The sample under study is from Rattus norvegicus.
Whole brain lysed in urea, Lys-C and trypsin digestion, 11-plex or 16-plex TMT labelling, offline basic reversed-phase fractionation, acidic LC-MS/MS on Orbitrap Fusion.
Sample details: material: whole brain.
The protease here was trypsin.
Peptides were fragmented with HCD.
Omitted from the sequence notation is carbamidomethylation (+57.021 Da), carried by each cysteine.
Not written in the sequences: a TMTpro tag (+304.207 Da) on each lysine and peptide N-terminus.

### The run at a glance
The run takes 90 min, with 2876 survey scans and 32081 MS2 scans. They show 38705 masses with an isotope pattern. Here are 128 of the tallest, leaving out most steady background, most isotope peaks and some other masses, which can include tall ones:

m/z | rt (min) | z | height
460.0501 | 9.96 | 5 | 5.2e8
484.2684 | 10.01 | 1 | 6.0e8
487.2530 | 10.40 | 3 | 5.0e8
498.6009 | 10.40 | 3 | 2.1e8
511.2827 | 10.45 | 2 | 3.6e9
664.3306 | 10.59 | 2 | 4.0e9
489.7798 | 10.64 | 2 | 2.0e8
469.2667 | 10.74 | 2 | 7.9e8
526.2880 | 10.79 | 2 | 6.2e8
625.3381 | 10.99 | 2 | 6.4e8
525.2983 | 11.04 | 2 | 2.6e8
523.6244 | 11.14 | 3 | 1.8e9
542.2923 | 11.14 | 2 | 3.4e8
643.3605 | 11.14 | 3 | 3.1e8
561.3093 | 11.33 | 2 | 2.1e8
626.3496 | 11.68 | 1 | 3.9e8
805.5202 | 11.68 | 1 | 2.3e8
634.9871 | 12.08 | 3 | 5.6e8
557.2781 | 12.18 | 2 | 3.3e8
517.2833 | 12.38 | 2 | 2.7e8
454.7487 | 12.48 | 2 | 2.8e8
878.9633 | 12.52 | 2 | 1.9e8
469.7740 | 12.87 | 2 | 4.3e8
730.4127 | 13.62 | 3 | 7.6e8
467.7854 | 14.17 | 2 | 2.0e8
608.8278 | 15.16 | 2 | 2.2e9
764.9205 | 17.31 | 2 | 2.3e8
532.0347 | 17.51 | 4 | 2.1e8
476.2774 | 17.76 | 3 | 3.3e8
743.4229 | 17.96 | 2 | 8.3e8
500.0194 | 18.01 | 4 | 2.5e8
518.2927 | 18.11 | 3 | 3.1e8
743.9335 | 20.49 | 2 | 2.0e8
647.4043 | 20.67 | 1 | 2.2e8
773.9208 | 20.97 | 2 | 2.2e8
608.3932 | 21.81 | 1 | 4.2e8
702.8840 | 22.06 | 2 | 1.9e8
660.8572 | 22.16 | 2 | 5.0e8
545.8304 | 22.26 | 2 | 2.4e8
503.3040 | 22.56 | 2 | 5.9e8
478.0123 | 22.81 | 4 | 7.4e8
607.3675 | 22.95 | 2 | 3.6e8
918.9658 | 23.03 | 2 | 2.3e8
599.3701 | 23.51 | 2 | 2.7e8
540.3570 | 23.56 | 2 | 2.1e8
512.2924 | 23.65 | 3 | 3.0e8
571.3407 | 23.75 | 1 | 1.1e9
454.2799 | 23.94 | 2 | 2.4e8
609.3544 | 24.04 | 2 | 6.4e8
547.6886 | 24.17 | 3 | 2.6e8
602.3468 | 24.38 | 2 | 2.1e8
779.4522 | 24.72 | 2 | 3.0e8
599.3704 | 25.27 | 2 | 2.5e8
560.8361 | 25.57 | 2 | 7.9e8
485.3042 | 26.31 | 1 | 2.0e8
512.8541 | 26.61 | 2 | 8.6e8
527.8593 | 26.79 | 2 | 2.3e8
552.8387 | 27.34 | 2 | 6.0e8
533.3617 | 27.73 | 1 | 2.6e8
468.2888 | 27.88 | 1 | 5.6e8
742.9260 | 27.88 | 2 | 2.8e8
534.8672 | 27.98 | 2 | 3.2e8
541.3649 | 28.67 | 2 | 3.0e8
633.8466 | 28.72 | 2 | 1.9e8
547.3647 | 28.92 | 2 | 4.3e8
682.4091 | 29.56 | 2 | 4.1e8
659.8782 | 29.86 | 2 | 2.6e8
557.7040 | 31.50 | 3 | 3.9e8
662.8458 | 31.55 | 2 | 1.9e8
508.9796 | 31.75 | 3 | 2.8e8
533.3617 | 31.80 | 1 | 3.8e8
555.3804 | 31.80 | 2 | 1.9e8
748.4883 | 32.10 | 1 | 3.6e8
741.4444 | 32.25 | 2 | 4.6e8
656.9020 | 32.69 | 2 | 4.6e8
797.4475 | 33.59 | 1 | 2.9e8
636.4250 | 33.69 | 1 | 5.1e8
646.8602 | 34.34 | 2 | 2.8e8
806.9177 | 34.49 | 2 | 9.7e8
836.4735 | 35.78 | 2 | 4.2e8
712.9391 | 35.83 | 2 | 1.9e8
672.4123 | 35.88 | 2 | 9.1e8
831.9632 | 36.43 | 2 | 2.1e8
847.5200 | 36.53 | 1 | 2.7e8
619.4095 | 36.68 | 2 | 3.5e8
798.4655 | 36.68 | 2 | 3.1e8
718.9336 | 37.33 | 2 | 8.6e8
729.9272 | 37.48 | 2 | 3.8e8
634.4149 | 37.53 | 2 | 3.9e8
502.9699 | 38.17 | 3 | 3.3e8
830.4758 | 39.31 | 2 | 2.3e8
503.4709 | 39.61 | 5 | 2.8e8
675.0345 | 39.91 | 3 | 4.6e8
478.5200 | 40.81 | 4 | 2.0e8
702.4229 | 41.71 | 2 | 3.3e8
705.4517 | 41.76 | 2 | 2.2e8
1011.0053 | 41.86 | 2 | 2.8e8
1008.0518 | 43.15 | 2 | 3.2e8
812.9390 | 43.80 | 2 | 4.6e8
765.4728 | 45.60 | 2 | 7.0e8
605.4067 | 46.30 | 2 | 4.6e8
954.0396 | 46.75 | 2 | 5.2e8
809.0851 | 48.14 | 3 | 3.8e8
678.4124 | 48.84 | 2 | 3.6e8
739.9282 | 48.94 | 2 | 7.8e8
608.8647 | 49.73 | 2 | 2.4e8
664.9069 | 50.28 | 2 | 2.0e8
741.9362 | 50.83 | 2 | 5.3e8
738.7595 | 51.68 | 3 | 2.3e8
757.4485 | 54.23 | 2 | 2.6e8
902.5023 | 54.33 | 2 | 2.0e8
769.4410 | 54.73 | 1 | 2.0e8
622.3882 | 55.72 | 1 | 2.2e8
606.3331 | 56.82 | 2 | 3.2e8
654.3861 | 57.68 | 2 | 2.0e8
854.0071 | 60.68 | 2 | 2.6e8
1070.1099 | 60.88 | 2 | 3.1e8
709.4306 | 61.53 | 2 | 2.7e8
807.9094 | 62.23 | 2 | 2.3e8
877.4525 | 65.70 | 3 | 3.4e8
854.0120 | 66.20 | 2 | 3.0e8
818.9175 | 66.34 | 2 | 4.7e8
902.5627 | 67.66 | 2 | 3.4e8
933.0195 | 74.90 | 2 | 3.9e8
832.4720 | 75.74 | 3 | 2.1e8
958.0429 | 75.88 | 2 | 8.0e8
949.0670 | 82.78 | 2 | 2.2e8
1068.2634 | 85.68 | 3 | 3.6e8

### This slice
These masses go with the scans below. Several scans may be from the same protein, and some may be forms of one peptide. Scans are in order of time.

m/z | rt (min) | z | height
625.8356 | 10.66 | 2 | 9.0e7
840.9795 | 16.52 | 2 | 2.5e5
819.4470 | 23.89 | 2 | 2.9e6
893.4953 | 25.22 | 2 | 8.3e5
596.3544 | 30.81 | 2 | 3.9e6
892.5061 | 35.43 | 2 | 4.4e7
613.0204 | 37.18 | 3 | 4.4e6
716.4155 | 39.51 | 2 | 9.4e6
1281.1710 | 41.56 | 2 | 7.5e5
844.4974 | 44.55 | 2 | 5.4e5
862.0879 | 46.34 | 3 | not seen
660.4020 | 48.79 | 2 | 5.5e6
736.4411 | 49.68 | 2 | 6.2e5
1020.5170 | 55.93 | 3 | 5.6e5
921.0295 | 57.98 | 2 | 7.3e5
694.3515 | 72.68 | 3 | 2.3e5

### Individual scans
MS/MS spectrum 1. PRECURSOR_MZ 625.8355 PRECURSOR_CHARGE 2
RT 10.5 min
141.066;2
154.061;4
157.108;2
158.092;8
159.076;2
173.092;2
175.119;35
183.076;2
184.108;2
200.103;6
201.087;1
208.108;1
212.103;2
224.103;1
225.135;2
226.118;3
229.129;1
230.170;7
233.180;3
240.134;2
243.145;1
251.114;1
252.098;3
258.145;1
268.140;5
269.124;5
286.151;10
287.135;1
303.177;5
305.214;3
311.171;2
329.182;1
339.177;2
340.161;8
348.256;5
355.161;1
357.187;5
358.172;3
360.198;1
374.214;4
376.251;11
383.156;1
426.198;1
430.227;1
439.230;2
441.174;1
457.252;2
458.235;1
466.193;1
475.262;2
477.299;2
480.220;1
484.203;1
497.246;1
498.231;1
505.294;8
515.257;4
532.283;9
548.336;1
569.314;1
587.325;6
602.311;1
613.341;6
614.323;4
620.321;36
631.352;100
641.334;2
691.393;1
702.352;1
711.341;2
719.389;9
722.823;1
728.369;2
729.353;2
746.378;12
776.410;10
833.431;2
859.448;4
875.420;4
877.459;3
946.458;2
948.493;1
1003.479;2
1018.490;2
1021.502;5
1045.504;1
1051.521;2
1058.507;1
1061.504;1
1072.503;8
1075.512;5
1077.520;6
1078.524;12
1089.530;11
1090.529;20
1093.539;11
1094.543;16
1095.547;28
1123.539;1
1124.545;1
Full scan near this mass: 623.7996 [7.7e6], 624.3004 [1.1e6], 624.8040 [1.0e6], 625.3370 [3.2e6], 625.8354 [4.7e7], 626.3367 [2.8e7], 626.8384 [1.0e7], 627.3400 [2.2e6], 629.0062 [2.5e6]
Fragment annotation:
  175.119 y1+ +R
  303.177 y2+ +Q
  374.214 y3+ +A
  475.262 y4+ +T
  532.283 y5+ +G
  631.352 y6+ +V
  746.378 y7+ +D
  875.420 y8+ +E
  376.251 b1+ +A
  505.294 b2+ +E
  620.321 b3+ +D
  719.389 b4+ +V
  776.410 b5+ +G
  877.459 b6+ +T
  948.493 b7+ +A
  157.108 y1-H2O+
  158.092 y1-NH3+
  286.151 y2-NH3+
  357.187 y3-NH3+
  457.252 y4-H2O+
  458.235 y4-NH3+
  229.129 y4-H2O++
  515.257 y5-NH3+
  613.341 y6-H2O+
  614.323 y6-NH3+
  728.369 y7-H2O+
  729.353 y7-NH3+
  602.311 b3-H2O+
  859.448 b6-H2O+
  348.256 a1+
  477.299 a2+
  691.393 a4+
  141.066 internal GT-H2O
  159.076 internal GT
  173.092 internal TA
  200.103 internal AQ
  240.134 internal VGT-H2O
  258.145 internal VGT
  329.182 internal VGTA
  358.172 internal GTAQ
  305.214 tag ion
Peptide: AEDVGTAQR [confident, 99%]

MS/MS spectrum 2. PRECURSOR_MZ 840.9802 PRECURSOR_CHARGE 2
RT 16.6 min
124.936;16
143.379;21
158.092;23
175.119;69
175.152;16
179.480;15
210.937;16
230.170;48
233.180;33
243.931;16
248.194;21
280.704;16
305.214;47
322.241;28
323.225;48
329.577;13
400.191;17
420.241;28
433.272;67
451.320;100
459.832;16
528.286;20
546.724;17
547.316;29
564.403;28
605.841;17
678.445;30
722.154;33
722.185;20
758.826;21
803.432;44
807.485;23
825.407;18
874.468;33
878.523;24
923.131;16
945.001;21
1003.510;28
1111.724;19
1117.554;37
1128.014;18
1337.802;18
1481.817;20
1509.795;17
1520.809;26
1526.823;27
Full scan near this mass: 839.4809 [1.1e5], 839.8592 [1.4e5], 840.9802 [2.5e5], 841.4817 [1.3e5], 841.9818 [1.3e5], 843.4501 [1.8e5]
Fragment annotation:
  451.320 y1+ +K
  564.403 y2+ +L
  678.445 y3+ +N
  807.485 y4+ +E
  878.523 y5+ +A
  433.272 b1+ +Q
  547.316 b2+ +N
  803.432 b4+ +QQ
  874.468 b5+ +A
  1003.510 b6+ +E
  1117.554 b7+ +N
  305.214 tag ion
Peptide: QNQQAENLK [confident, 99%]

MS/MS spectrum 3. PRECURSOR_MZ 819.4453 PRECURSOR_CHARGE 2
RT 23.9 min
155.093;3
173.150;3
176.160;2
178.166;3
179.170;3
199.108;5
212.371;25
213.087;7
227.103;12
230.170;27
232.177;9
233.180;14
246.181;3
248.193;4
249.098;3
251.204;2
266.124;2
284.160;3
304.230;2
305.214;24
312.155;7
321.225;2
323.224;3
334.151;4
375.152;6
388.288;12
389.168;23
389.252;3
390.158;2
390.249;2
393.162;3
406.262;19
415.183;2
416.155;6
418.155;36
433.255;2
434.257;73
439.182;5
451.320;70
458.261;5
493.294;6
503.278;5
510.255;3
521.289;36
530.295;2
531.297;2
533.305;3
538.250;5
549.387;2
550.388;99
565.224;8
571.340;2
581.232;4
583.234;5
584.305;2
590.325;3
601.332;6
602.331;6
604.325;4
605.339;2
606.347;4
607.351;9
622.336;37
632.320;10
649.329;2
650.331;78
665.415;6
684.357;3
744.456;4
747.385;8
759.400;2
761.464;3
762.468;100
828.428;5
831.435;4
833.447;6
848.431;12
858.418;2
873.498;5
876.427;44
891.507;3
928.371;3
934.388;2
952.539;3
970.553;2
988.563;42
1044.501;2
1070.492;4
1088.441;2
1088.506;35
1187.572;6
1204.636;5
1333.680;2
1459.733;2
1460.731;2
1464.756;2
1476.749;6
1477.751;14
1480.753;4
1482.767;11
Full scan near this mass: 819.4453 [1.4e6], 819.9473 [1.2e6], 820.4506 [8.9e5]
Fragment annotation:
  451.320 y1+ +K
  550.388 y2+ +V
  665.415 y3+ +D
  762.468 y4+ +P
  891.507 y5+ +E
  988.563 y6+ +P
  1204.636 y8+ +SE
  434.257 b1+ +E
  521.289 b2+ +S
  650.331 b3+ +E
  747.385 b4+ +P
  876.427 b5+ +E
  1088.506 b7+ +PD
  1187.572 b8+ +V
  744.456 y4-H2O+
  873.498 y5-H2O+
  970.553 y6-H2O+
  503.278 b2-H2O+
  632.320 b3-H2O+
  858.418 b5-H2O+
  1070.492 b7-H2O+
  406.262 a1+
  493.294 a2+
  622.336 a3+
  848.431 a5+
  199.108 internal EP-CO
  213.087 internal PD
  227.103 internal EP
  312.155 internal PDV
  439.182 internal PEPD
  538.250 internal PEPDV
  305.214 tag ion
Peptide: ESEPEPDVK [confident, 99%]

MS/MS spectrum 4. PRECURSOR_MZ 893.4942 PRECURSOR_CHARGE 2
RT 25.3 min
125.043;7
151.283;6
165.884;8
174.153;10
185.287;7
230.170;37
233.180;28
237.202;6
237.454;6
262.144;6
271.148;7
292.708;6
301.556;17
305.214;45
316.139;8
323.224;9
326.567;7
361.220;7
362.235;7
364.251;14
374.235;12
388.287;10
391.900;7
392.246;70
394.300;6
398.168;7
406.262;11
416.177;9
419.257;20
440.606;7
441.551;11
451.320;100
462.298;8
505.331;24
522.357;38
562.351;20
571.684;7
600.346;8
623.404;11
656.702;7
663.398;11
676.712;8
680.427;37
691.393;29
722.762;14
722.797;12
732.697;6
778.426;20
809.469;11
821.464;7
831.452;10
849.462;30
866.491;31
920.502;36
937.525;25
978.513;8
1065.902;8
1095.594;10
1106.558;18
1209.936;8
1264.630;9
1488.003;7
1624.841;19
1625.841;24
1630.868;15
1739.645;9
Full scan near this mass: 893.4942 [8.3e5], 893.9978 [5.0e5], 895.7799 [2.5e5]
Fragment annotation:
  451.320 y1+ +K
  522.357 y2+ +A
  623.404 y3+ +T
  680.427 y4+ +G
  809.469 y5+ +E
  866.491 y6+ +G
  937.525 y7+ +A
  1095.594 y9+ +SA
  392.246 b1+ +S
  505.331 b2+ +L
  562.351 b3+ +G
  691.393 b4+ +E
  778.426 b5+ +S
  849.462 b6+ +A
  920.502 b7+ +A
  1106.558 b9+ +GE
  1264.630 b11+ +GT
  663.398 y4-NH3+
  831.452 b6-H2O+
  364.251 a1+
  821.464 a6+
  305.214 tag ion
Peptide: SLGESAAGEGTAK [confident, 99%]

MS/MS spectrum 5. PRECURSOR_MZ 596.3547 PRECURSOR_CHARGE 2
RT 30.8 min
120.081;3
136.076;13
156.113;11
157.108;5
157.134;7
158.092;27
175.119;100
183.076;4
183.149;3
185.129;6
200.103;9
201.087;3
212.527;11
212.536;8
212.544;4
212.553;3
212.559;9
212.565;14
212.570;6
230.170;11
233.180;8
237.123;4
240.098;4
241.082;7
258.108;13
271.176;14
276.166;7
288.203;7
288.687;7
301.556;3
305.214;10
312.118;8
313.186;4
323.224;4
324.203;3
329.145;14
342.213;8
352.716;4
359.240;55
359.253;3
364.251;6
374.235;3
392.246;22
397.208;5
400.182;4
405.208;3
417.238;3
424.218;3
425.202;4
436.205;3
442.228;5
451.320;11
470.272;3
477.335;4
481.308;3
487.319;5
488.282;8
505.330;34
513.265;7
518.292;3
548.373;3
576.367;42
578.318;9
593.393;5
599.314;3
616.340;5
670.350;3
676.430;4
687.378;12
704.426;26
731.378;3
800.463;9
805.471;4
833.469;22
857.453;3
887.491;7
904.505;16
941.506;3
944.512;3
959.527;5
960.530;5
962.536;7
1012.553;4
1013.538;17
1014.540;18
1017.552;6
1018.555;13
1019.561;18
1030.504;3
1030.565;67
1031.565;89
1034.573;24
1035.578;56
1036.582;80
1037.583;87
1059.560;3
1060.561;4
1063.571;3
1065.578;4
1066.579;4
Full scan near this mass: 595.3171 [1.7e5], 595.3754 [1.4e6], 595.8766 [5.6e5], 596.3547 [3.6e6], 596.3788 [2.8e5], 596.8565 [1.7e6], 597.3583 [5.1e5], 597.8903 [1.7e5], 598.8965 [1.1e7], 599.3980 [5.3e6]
Fragment annotation:
  175.119 y1+ +R
  288.203 y2+ +L
  359.240 y3+ +A
  488.282 y4+ +E
  616.340 y5+ +Q
  687.378 y6+ +A
  800.463 y7+ +L
  392.246 b1+ +S
  505.330 b2+ +L
  576.367 b3+ +A
  704.426 b4+ +Q
  833.469 b5+ +E
  904.505 b6+ +A
  157.108 y1-H2O+
  158.092 y1-NH3+
  271.176 y2-NH3+
  342.213 y3-NH3+
  470.272 y4-H2O+
  599.314 y5-NH3+
  670.350 y6-NH3+
  487.319 b2-H2O+
  364.251 a1+
  477.335 a2+
  548.373 a3+
  676.430 a4+
  805.471 a5+
  313.186 internal LAQ
  329.145 internal AQE
  400.182 internal AQEA
  442.228 internal LAQE
  305.214 tag ion
Peptide: SLAQEALR [confident, 99%]

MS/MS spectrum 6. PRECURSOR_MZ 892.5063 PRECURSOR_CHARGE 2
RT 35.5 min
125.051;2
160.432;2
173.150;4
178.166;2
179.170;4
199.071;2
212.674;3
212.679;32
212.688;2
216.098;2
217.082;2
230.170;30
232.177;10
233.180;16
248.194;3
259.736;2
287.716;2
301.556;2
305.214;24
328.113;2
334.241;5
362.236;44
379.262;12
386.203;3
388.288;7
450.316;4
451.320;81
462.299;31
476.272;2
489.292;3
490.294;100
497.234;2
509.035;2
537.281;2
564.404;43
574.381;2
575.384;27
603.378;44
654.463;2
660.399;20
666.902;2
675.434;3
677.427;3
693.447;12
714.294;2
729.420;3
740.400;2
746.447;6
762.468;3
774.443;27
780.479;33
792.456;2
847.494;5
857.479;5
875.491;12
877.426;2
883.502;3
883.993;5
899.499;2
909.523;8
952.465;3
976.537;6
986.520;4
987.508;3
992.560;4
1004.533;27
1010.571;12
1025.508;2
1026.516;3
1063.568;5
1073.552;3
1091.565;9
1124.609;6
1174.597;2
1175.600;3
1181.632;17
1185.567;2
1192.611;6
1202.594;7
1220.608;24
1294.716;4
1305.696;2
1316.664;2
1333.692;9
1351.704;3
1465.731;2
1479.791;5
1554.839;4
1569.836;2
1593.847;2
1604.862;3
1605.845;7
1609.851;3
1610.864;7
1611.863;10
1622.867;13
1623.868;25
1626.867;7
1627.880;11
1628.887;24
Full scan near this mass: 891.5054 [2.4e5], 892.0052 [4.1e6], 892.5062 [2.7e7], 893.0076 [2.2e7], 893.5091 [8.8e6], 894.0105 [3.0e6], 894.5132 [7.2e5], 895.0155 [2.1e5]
Fragment annotation:
  451.320 y1+ +K
  564.404 y2+ +L
  693.447 y3+ +E
  780.479 y4+ +S
  909.523 y5+ +E
  1010.571 y6+ +T
  1124.609 y7+ +N
  1181.632 y8+ +G
  1294.716 y9+ +I
  362.236 b1+ +G
  490.294 b2+ +Q
  603.378 b3+ +I
  660.399 b4+ +G
  774.443 b5+ +N
  875.491 b6+ +T
  1004.533 b7+ +E
  1091.565 b8+ +S
  1220.608 b9+ +E
  1333.692 b10+ +L
  675.434 y3-H2O+
  762.468 y4-H2O+
  992.560 y6-H2O+
  857.479 b6-H2O+
  986.520 b7-H2O+
  987.508 b7-NH3+
  1073.552 b8-H2O+
  1202.594 b9-H2O+
  1316.664 b10-NH3+
  334.241 a1+
  462.299 a2+
  575.384 a3+
  746.447 a5+
  847.494 a6+
  976.537 a7+
  1063.568 a8+
  1192.611 a9+
  1305.696 a10+
  883.502 parent-H2O++
  883.993 parent-NH3++
  199.071 internal ES-H2O
  216.098 internal NT
  217.082 internal ES
  386.203 internal IGNT
  305.214 tag ion
Peptide: GQIGNTESELK [confident, 99%]

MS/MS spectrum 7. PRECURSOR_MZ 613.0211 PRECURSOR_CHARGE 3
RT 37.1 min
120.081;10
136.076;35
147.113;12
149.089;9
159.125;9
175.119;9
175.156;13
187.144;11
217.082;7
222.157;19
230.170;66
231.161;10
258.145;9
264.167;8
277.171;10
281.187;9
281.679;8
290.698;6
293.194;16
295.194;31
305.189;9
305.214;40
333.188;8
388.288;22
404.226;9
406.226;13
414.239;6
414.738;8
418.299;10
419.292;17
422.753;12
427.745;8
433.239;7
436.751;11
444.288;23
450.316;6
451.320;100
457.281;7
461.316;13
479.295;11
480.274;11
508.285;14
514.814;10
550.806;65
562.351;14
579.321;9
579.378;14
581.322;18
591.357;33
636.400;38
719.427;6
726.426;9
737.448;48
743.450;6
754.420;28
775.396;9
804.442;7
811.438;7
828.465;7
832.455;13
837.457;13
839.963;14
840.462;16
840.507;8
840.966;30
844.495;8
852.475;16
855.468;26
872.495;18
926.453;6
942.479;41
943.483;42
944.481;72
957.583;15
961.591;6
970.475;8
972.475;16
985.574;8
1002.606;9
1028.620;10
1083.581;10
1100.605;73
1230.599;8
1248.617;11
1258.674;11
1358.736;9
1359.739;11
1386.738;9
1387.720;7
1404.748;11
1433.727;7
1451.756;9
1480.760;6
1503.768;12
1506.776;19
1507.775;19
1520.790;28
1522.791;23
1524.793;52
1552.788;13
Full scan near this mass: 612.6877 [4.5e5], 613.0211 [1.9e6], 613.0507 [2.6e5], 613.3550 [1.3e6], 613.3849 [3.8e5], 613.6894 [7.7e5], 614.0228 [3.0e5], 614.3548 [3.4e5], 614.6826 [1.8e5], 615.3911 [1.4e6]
Fragment annotation:
  451.320 y1+ +K
  579.378 y2+ +Q
  636.400 y3+ +G
  737.448 y4+ +T
  852.475 y5+ +D
  461.316 b1+ +R
  231.161 b1++
  872.495 b4+ +FYT
  436.751 b4++
  985.574 b5+ +I
  1100.605 b6+ +D
  550.806 b6++
  1258.674 b8+ +TG
  1386.738 b9+ +Q
  562.351 y2-NH3+
  281.679 y2-NH3++
  1358.736 y9-H2O+
  591.357 b2-NH3+
  754.420 b3-NH3+
  855.468 b4-NH3+
  427.745 b4-H2O++
  1083.581 b6-NH3+
  743.450 a3+
  844.495 a4+
  957.583 a5+
  120.081 immonium F
  136.076 immonium Y
  305.214 tag ion
  1359.739 y9-H2O+ M+1
Peptide: RFYTIDTGQK [confident, 99%]

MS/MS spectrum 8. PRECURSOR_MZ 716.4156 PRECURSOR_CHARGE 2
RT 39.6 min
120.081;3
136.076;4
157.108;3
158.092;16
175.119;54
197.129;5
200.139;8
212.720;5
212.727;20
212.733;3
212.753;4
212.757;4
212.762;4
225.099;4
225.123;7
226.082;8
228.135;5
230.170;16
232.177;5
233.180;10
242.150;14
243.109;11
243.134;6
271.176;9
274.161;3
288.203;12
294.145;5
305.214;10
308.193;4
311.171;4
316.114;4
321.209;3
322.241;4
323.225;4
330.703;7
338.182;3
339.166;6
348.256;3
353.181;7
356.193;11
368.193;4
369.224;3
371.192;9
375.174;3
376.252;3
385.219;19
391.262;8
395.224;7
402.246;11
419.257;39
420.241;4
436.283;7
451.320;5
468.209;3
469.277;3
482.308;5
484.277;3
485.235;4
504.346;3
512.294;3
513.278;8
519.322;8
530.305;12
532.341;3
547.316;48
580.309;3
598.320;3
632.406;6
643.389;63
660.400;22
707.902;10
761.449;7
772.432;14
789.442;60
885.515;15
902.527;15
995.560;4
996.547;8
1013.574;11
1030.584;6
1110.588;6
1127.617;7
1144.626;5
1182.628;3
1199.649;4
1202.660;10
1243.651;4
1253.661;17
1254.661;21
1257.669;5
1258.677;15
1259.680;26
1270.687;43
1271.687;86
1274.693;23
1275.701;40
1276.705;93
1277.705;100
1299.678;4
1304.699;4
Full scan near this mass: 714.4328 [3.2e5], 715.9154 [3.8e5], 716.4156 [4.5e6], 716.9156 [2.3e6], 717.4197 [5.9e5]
Fragment annotation:
  175.119 y1+ +R
  288.203 y2+ +L
  402.246 y3+ +N
  530.305 y4+ +Q
  643.389 y5+ +I
  772.432 y6+ +E
  885.515 y7+ +L
  1013.574 y8+ +Q
  419.257 b1+ +N
  547.316 b2+ +Q
  660.400 b3+ +L
  789.442 b4+ +E
  902.527 b5+ +I
  1030.584 b6+ +Q
  1144.626 b7+ +N
  157.108 y1-H2O+
  158.092 y1-NH3+
  271.176 y2-NH3+
  385.219 y3-NH3+
  512.294 y4-H2O+
  513.278 y4-NH3+
  995.560 y8-H2O+
  996.547 y8-NH3+
  391.262 a1+
  519.322 a2+
  632.406 a3+
  761.449 a4+
  707.902 parent-NH3++
  353.181 internal QLE-H2O
  356.193 internal IQN
  371.192 internal QLE
  469.277 internal IQNL
  484.277 internal QLEI
  485.235 internal EIQN
  305.214 tag ion
Peptide: NQLEIQNLR [confident, 99%]

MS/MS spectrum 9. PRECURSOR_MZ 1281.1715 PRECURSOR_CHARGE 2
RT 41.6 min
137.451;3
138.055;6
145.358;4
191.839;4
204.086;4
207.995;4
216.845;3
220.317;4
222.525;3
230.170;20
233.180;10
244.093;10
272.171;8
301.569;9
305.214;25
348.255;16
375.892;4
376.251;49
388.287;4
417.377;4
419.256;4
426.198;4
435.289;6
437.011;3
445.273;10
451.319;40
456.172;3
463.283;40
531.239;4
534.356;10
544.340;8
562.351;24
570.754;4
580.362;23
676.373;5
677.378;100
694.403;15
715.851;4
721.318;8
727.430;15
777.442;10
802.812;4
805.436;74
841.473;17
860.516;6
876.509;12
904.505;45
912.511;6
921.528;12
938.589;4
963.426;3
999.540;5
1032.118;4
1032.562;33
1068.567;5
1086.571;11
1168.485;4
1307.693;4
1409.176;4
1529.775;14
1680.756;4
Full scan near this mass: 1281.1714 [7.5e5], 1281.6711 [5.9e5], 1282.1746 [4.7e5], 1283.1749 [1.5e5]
Fragment annotation:
  451.319 y1+ +K
  580.362 y2+ +E
  727.430 y3+ +F
  841.473 y4+ +N
  912.511 y5+ +A
  999.540 y6+ +S
  1086.571 y7+ +S
  1529.775 y12+
  376.251 b1+ +A
  463.283 b2+ +S
  562.351 b3+ +V
  677.378 b4+ +D
  805.436 b5+ +Q
  904.505 b6+ +V
  1032.562 b7+ +Q
  1068.567 y7-H2O+
  445.273 b2-H2O+
  544.340 b3-H2O+
  348.255 a1+
  435.289 a2+
  534.356 a3+
  777.442 a5+
  876.509 a6+
  244.093 internal DQ
  531.239 internal PSTSAS
  305.214 tag ion
Peptide: ASVDQVQPSTSASSANFEK [confident, 99%]

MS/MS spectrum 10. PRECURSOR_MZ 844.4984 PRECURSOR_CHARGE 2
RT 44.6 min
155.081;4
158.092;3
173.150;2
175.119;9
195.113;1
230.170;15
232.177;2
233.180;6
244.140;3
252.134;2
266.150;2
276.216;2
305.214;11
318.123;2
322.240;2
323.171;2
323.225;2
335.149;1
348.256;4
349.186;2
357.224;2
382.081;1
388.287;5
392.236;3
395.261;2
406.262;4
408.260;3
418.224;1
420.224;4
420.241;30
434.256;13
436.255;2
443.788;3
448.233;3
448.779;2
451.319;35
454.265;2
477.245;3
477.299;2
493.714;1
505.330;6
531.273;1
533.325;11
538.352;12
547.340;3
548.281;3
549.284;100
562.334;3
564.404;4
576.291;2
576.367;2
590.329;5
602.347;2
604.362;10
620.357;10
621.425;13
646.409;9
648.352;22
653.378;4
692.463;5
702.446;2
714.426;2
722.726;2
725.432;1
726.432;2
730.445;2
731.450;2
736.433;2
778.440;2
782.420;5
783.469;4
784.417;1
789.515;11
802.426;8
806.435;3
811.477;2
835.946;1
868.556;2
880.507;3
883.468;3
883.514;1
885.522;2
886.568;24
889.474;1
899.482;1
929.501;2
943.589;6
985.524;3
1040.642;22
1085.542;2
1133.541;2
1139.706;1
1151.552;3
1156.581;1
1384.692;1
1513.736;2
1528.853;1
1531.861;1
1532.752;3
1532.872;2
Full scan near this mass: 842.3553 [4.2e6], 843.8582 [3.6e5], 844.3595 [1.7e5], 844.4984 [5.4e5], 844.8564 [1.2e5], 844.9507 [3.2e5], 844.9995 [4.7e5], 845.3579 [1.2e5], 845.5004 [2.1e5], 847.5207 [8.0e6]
Fragment annotation:
  451.319 y1+ +K
  564.404 y2+ +I
  621.425 y3+ +G
  692.463 y4+ +A
  789.515 y5+ +P
  395.261 y5++
  886.568 y6+ +P
  443.788 y6++
  943.589 y7+ +G
  1040.642 y8+ +P
  1139.706 y9+ +V
  434.256 b1+ +E
  549.284 b2+ +D
  648.352 b3+ +V
  802.426 b5+ +PG
  899.482 b6+ +P
  531.273 b2-H2O+
  784.417 b5-H2O+
  406.262 a1+
  620.357 a3+
  155.081 internal PG
  195.113 internal PP
  252.134 internal PGP
  266.150 internal PPA
  323.171 internal GPPA
  349.186 internal PGPP
  420.224 internal PGPPA
  436.255 internal PPAGI
  477.245 internal PGPPAG
  305.214 tag ion
Peptide: EDVPGPPAGIK [confident, 99%]

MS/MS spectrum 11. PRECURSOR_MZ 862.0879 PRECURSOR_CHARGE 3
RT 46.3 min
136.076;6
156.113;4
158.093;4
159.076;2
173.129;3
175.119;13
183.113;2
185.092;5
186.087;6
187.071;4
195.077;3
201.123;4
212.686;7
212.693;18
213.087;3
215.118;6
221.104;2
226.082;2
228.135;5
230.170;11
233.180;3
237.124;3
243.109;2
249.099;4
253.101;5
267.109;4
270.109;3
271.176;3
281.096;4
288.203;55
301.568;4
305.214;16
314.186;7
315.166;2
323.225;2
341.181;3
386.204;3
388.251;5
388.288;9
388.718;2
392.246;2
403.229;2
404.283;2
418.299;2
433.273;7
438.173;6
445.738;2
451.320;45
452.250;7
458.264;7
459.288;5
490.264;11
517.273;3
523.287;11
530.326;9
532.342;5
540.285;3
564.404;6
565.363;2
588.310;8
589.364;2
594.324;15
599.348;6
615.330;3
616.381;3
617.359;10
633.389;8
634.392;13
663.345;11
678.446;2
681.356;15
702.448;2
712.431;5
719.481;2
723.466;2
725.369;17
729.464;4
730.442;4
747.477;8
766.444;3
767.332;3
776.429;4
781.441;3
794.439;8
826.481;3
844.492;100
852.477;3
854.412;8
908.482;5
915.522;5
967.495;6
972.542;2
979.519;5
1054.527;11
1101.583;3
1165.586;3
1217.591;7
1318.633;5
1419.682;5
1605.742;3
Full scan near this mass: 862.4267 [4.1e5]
Fragment annotation:
  175.119 y1+ +R
  288.203 y2+ +L
  403.229 y3+ +D
  517.273 y4+ +N
  588.310 y5+ +A
  725.369 y6+ +H
  854.412 y7+ +E
  967.495 y8+ +L
  1054.527 y9+ +S
  1217.591 y10+ +Y
  1318.633 y11+ +T
  1419.682 y12+ +T
  1605.742 y14+ +GE
  452.250 b1+ +M[Oxidation]
  523.287 b2+ +A
  594.324 b3+ +A
  681.356 b4+ +S
  794.439 b5+ +L
  908.482 b6+ +N
  979.519 b7+ +A
  1165.586 b9+ +GE
  158.093 y1-NH3+
  271.176 y2-NH3+
  386.204 y3-NH3+
  459.288 b2-CH4SO+
  530.326 b3-CH4SO+
  617.359 b4-CH4SO+
  663.345 b4-H2O+
  730.442 b5-CH4SO+
  776.429 b5-H2O+
  915.522 b7-CH4SO+
  972.542 b8-CH4SO+
  1101.583 b9-CH4SO+
  766.444 a5+
  243.109 internal NAG
  315.166 internal SLN
  438.173 internal HAND
  136.076 immonium Y
  305.214 tag ion
Peptide: M[Oxidation]AASLNAGETTYSLEHANDLR [probable, 90%]

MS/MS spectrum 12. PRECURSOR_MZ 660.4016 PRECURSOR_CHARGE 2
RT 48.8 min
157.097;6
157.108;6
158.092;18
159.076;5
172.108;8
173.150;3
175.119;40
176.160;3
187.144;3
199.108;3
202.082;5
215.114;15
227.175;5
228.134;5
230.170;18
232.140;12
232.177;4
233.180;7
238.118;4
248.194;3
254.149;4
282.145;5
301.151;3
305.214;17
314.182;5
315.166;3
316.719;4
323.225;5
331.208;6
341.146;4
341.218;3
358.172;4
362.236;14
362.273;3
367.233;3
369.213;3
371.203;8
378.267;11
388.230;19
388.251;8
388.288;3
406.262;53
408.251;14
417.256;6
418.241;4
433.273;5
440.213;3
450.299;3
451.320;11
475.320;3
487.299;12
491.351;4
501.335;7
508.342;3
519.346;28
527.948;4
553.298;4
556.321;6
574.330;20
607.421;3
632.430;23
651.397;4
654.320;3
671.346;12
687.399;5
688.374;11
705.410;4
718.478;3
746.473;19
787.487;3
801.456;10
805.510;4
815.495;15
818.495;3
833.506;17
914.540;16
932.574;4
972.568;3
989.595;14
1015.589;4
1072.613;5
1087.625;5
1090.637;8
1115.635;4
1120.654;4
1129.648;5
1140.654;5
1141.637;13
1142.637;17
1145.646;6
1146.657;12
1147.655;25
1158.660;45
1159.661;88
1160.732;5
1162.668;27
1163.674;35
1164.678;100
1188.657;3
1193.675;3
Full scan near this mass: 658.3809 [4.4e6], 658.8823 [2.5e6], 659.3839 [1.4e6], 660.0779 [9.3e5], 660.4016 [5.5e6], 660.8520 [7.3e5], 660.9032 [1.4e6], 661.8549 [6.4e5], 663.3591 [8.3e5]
Fragment annotation:
  175.119 y1+ +R
  232.140 y2+ +G
  331.208 y3+ +V
  388.230 y4+ +G
  487.299 y5+ +V
  574.330 y6+ +S
  688.374 y7+ +N
  801.456 y8+ +L
  914.540 y9+ +L
  406.262 b1+ +T
  519.346 b2+ +L
  632.430 b3+ +L
  746.473 b4+ +N
  833.506 b5+ +S
  932.574 b6+ +V
  989.595 b7+ +G
  157.108 y1-H2O+
  158.092 y1-NH3+
  215.114 y2-NH3+
  314.182 y3-NH3+
  371.203 y4-NH3+
  556.321 y6-H2O+
  671.346 y7-NH3+
  501.335 b2-H2O+
  815.495 b5-H2O+
  972.568 b7-NH3+
  378.267 a1+
  491.351 a2+
  718.478 a4+
  805.510 a5+
  651.397 parent-H2O++
  301.151 internal NSV
  315.166 internal LNS
  341.218 internal LLN
  358.172 internal NSVG
  305.214 tag ion
Peptide: TLLNSVGVGR [confident, 99%]

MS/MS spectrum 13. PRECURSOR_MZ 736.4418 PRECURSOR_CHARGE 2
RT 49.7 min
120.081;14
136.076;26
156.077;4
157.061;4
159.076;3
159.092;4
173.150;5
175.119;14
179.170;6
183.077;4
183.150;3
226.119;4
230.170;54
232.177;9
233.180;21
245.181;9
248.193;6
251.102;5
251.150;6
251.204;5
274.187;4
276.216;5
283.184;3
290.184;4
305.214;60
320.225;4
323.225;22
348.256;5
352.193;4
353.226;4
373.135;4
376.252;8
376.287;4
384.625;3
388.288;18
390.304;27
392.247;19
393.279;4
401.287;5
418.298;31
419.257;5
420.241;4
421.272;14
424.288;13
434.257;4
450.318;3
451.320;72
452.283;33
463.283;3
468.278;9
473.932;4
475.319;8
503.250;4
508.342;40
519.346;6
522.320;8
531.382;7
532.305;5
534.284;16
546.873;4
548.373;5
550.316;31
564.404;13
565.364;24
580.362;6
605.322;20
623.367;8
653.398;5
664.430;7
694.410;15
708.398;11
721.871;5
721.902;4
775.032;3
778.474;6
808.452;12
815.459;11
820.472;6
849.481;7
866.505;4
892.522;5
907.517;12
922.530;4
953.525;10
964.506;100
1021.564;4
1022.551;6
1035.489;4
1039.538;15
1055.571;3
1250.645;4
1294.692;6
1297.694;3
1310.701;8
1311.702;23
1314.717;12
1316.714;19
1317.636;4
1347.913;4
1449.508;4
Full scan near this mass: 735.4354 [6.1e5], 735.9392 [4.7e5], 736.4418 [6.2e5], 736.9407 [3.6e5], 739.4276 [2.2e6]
Fragment annotation:
  451.320 y1+ +K
  664.430 y3+ +VN
  778.474 y4+ +N
  452.283 b1+ +F
  565.364 b2+ +L
  694.410 b3+ +E
  808.452 b4+ +N
  907.517 b5+ +V
  1021.564 b6+ +N
  424.288 a1+
  120.081 immonium F
  305.214 tag ion
Peptide: FLENVNK [probable, 95%]

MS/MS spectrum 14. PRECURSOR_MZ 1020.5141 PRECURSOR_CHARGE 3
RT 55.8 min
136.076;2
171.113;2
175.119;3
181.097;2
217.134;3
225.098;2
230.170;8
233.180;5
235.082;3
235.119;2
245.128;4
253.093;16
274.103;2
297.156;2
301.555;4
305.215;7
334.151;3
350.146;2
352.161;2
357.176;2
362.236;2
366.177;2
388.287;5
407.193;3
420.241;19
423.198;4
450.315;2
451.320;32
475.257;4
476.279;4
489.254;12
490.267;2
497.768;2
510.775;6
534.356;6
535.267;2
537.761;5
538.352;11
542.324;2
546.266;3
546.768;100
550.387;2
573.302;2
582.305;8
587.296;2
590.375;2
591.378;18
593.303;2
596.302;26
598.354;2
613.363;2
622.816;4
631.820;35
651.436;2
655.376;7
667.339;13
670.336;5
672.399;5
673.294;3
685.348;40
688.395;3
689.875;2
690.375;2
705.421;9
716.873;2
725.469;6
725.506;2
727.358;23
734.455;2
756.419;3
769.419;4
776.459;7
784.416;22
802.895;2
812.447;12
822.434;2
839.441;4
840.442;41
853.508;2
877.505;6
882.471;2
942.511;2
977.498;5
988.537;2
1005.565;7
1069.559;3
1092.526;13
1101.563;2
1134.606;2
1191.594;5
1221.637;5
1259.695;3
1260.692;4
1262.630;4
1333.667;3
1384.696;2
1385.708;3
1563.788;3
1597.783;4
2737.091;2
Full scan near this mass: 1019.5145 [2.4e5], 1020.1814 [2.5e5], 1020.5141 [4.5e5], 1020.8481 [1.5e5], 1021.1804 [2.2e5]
Fragment annotation:
  451.320 y1+ +K
  598.354 y2+ +M[Oxidation]
  655.376 y3+ +G
  769.419 y4+ +N
  1069.559 y8+
  420.241 b1+ +D
  670.336 b3+ +YS
  727.358 b4+ +G
  840.442 b5+ +L
  977.498 b6+ +H
  489.254 b6++
  1092.526 b7+ +D
  546.768 b7++
  1191.594 b8+ +V
  596.302 b8++
  1262.630 b9+ +A
  631.820 b9++
  1333.667 b10+ +A
  667.339 b10++
  716.873 b11++ +V
  802.895 b13++ +GD
  534.356 y2-CH4SO+
  591.378 y3-CH4SO+
  705.421 y4-CH4SO+
  776.459 y5-CH4SO+
  877.505 y6-CH4SO+
  497.768 y7-H2O++
  1005.565 y8-CH4SO+
  1134.606 y9-CH4SO+
  1221.637 y10-CH4SO+
  1563.788 y14-CH4SO+
  822.434 b5-H2O+
  537.761 b7-H2O++
  587.296 b8-H2O++
  622.816 b9-H2O++
  812.447 a5+
  171.113 internal GL
  225.098 internal HD-CO
  253.093 internal HD
  274.103 internal SEG
  352.161 internal HDV
  357.176 internal DVAA
  366.177 internal LHD
  423.198 internal GLHD
  136.076 immonium Y
  305.215 tag ion
Peptide: DYSGLHDVAAVGDGLSEGATANGM[Oxidation]K [probable, 85%]; else DYSGLHDVAAVGDGLSEGAATNGM[Oxidation]K [unlikely, 15%]
These differ by one swap of neighbours.

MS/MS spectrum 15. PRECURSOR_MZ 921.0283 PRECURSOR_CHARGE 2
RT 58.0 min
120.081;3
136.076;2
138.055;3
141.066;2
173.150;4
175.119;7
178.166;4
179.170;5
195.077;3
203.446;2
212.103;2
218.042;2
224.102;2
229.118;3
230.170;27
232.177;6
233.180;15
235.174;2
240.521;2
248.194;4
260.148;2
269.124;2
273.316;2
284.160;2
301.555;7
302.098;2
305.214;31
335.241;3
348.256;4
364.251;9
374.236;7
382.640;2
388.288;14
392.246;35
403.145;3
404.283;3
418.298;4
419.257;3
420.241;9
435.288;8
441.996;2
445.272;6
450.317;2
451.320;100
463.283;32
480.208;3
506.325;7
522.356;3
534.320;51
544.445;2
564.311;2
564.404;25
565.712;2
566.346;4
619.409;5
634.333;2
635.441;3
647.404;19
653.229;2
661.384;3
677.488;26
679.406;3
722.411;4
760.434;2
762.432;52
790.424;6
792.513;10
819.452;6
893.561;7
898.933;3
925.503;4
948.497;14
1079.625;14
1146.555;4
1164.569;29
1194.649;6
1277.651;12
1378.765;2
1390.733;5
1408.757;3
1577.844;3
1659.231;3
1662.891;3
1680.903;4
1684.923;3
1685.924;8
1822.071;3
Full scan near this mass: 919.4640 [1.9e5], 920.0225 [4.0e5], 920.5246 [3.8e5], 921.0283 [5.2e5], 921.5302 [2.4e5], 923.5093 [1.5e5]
Fragment annotation:
  451.320 y1+ +K
  564.404 y2+ +L
  677.488 y3+ +L
  792.513 y4+ +D
  893.561 y5+ +T
  1079.625 y7+ +GE
  1194.649 y8+ +D
  1378.765 y10+ +AL
  392.246 b1+ +S
  463.283 b2+ +A
  534.320 b3+ +A
  647.404 b4+ +L
  762.432 b5+ +D
  819.452 b6+ +G
  948.497 b7+ +E
  1164.569 b9+ +TD
  1277.651 b10+ +L
  1390.733 b11+ +L
  445.272 b2-H2O+
  1146.555 b9-H2O+
  364.251 a1+
  435.288 a2+
  506.325 a3+
  619.409 a4+
  229.118 internal LD
  302.098 internal DGE
  403.145 internal DGET
  305.214 tag ion
Peptide: SAALDGETDLLK [confident, 99%]

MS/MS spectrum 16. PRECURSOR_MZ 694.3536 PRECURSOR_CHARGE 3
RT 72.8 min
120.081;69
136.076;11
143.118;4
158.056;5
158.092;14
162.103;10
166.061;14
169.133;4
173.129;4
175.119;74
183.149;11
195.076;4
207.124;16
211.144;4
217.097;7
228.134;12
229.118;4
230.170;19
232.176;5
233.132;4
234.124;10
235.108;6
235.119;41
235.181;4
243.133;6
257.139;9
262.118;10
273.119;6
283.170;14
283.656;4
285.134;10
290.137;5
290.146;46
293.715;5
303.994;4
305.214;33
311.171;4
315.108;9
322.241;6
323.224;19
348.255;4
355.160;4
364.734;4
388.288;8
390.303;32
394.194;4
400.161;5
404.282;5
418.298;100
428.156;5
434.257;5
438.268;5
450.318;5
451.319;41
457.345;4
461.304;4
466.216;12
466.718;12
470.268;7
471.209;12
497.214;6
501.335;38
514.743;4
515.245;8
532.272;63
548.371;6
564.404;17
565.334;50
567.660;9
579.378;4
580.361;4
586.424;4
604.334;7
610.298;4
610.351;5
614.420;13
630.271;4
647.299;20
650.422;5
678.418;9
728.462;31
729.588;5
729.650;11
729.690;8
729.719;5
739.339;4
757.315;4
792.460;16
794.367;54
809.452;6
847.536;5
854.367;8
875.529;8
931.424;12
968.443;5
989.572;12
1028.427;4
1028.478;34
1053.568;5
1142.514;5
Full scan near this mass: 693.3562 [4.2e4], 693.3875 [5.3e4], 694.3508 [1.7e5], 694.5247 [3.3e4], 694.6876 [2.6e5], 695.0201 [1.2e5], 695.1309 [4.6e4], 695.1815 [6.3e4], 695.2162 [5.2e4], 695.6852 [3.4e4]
Fragment annotation:
  175.119 y1+ +R
  290.146 y2+ +D
  532.272 y4+ +LE
  647.299 y5+ +D
  794.367 y6+ +F
  931.424 y7+ +H
  466.216 y7++
  1028.478 y8+ +P
  514.743 y8++
  1142.514 y9+ +N
  418.298 b1+ +I
  565.334 b2+ +M[Oxidation]
  678.418 b3+ +I
  792.460 b4+ +N
  1053.568 b6+ +FN
  158.092 y1-NH3+
  273.119 y2-NH3+
  515.245 y4-NH3+
  630.271 y5-NH3+
  501.335 b2-CH4SO+
  614.420 b3-CH4SO+
  728.462 b4-CH4SO+
  875.529 b5-CH4SO+
  989.572 b6-CH4SO+
  390.303 a1+
  650.422 a3+
  207.124 internal PH-CO
  228.134 internal IN
  229.118 internal DL
  234.124 internal NF-CO
  235.119 internal PH
  243.133 internal LE
  257.139 internal HF-CO
  262.118 internal NF
  285.134 internal HF
  400.161 internal HFD
  497.214 internal PHFD
  610.298 internal PHFDL
  739.339 internal PHFDLE
  120.081 immonium F
  305.214 tag ion
  466.718 y7++ M+1
Peptide: IM[Oxidation]INFNPHFDLEDR [confident, 99%]

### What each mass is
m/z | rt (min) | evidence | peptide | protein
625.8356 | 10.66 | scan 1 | AEDVGTAQR | Caskin1
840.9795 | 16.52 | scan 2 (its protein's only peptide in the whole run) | QNQQAENLK | Ppan (rests on one peptide)
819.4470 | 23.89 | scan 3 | ESEPEPDVK | Akap10
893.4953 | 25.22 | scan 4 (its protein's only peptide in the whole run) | SLGESAAGEGTAK | Rpp25 (rests on one peptide)
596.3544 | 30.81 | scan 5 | SLAQEALR | Nckap1
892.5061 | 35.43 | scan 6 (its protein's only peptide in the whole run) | GQIGNTESELK | Gdap1 (rests on one peptide)
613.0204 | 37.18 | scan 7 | RFYTIDTGQK | Oxr1
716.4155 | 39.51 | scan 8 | NQLEIQNLR | Pdpr
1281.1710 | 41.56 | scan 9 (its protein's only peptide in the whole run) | ASVDQVQPSTSASSANFEK | Znf830 (rests on one peptide)
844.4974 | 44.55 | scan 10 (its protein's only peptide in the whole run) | EDVPGPPAGIK | Dscaml1 (rests on one peptide)
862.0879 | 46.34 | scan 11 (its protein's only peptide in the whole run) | M[Oxidation]AASLNAGETTYSLEHANDLR | Rbsn (rests on one peptide)
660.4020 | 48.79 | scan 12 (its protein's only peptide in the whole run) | TLLNSVGVGR | Slc39a14 (rests on one peptide)
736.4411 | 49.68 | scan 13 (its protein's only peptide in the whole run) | FLENVNK | Prr12 (rests on one peptide)
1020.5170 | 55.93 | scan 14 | DYSGLHDVAAVGDGLSEGATANGM[Oxidation]K | Slc22a23
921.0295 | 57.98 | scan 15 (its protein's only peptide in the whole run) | SAALDGETDLLK | Zfyve16 (rests on one peptide)
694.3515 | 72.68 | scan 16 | IM[Oxidation]INFNPHFDLEDR | Nrp1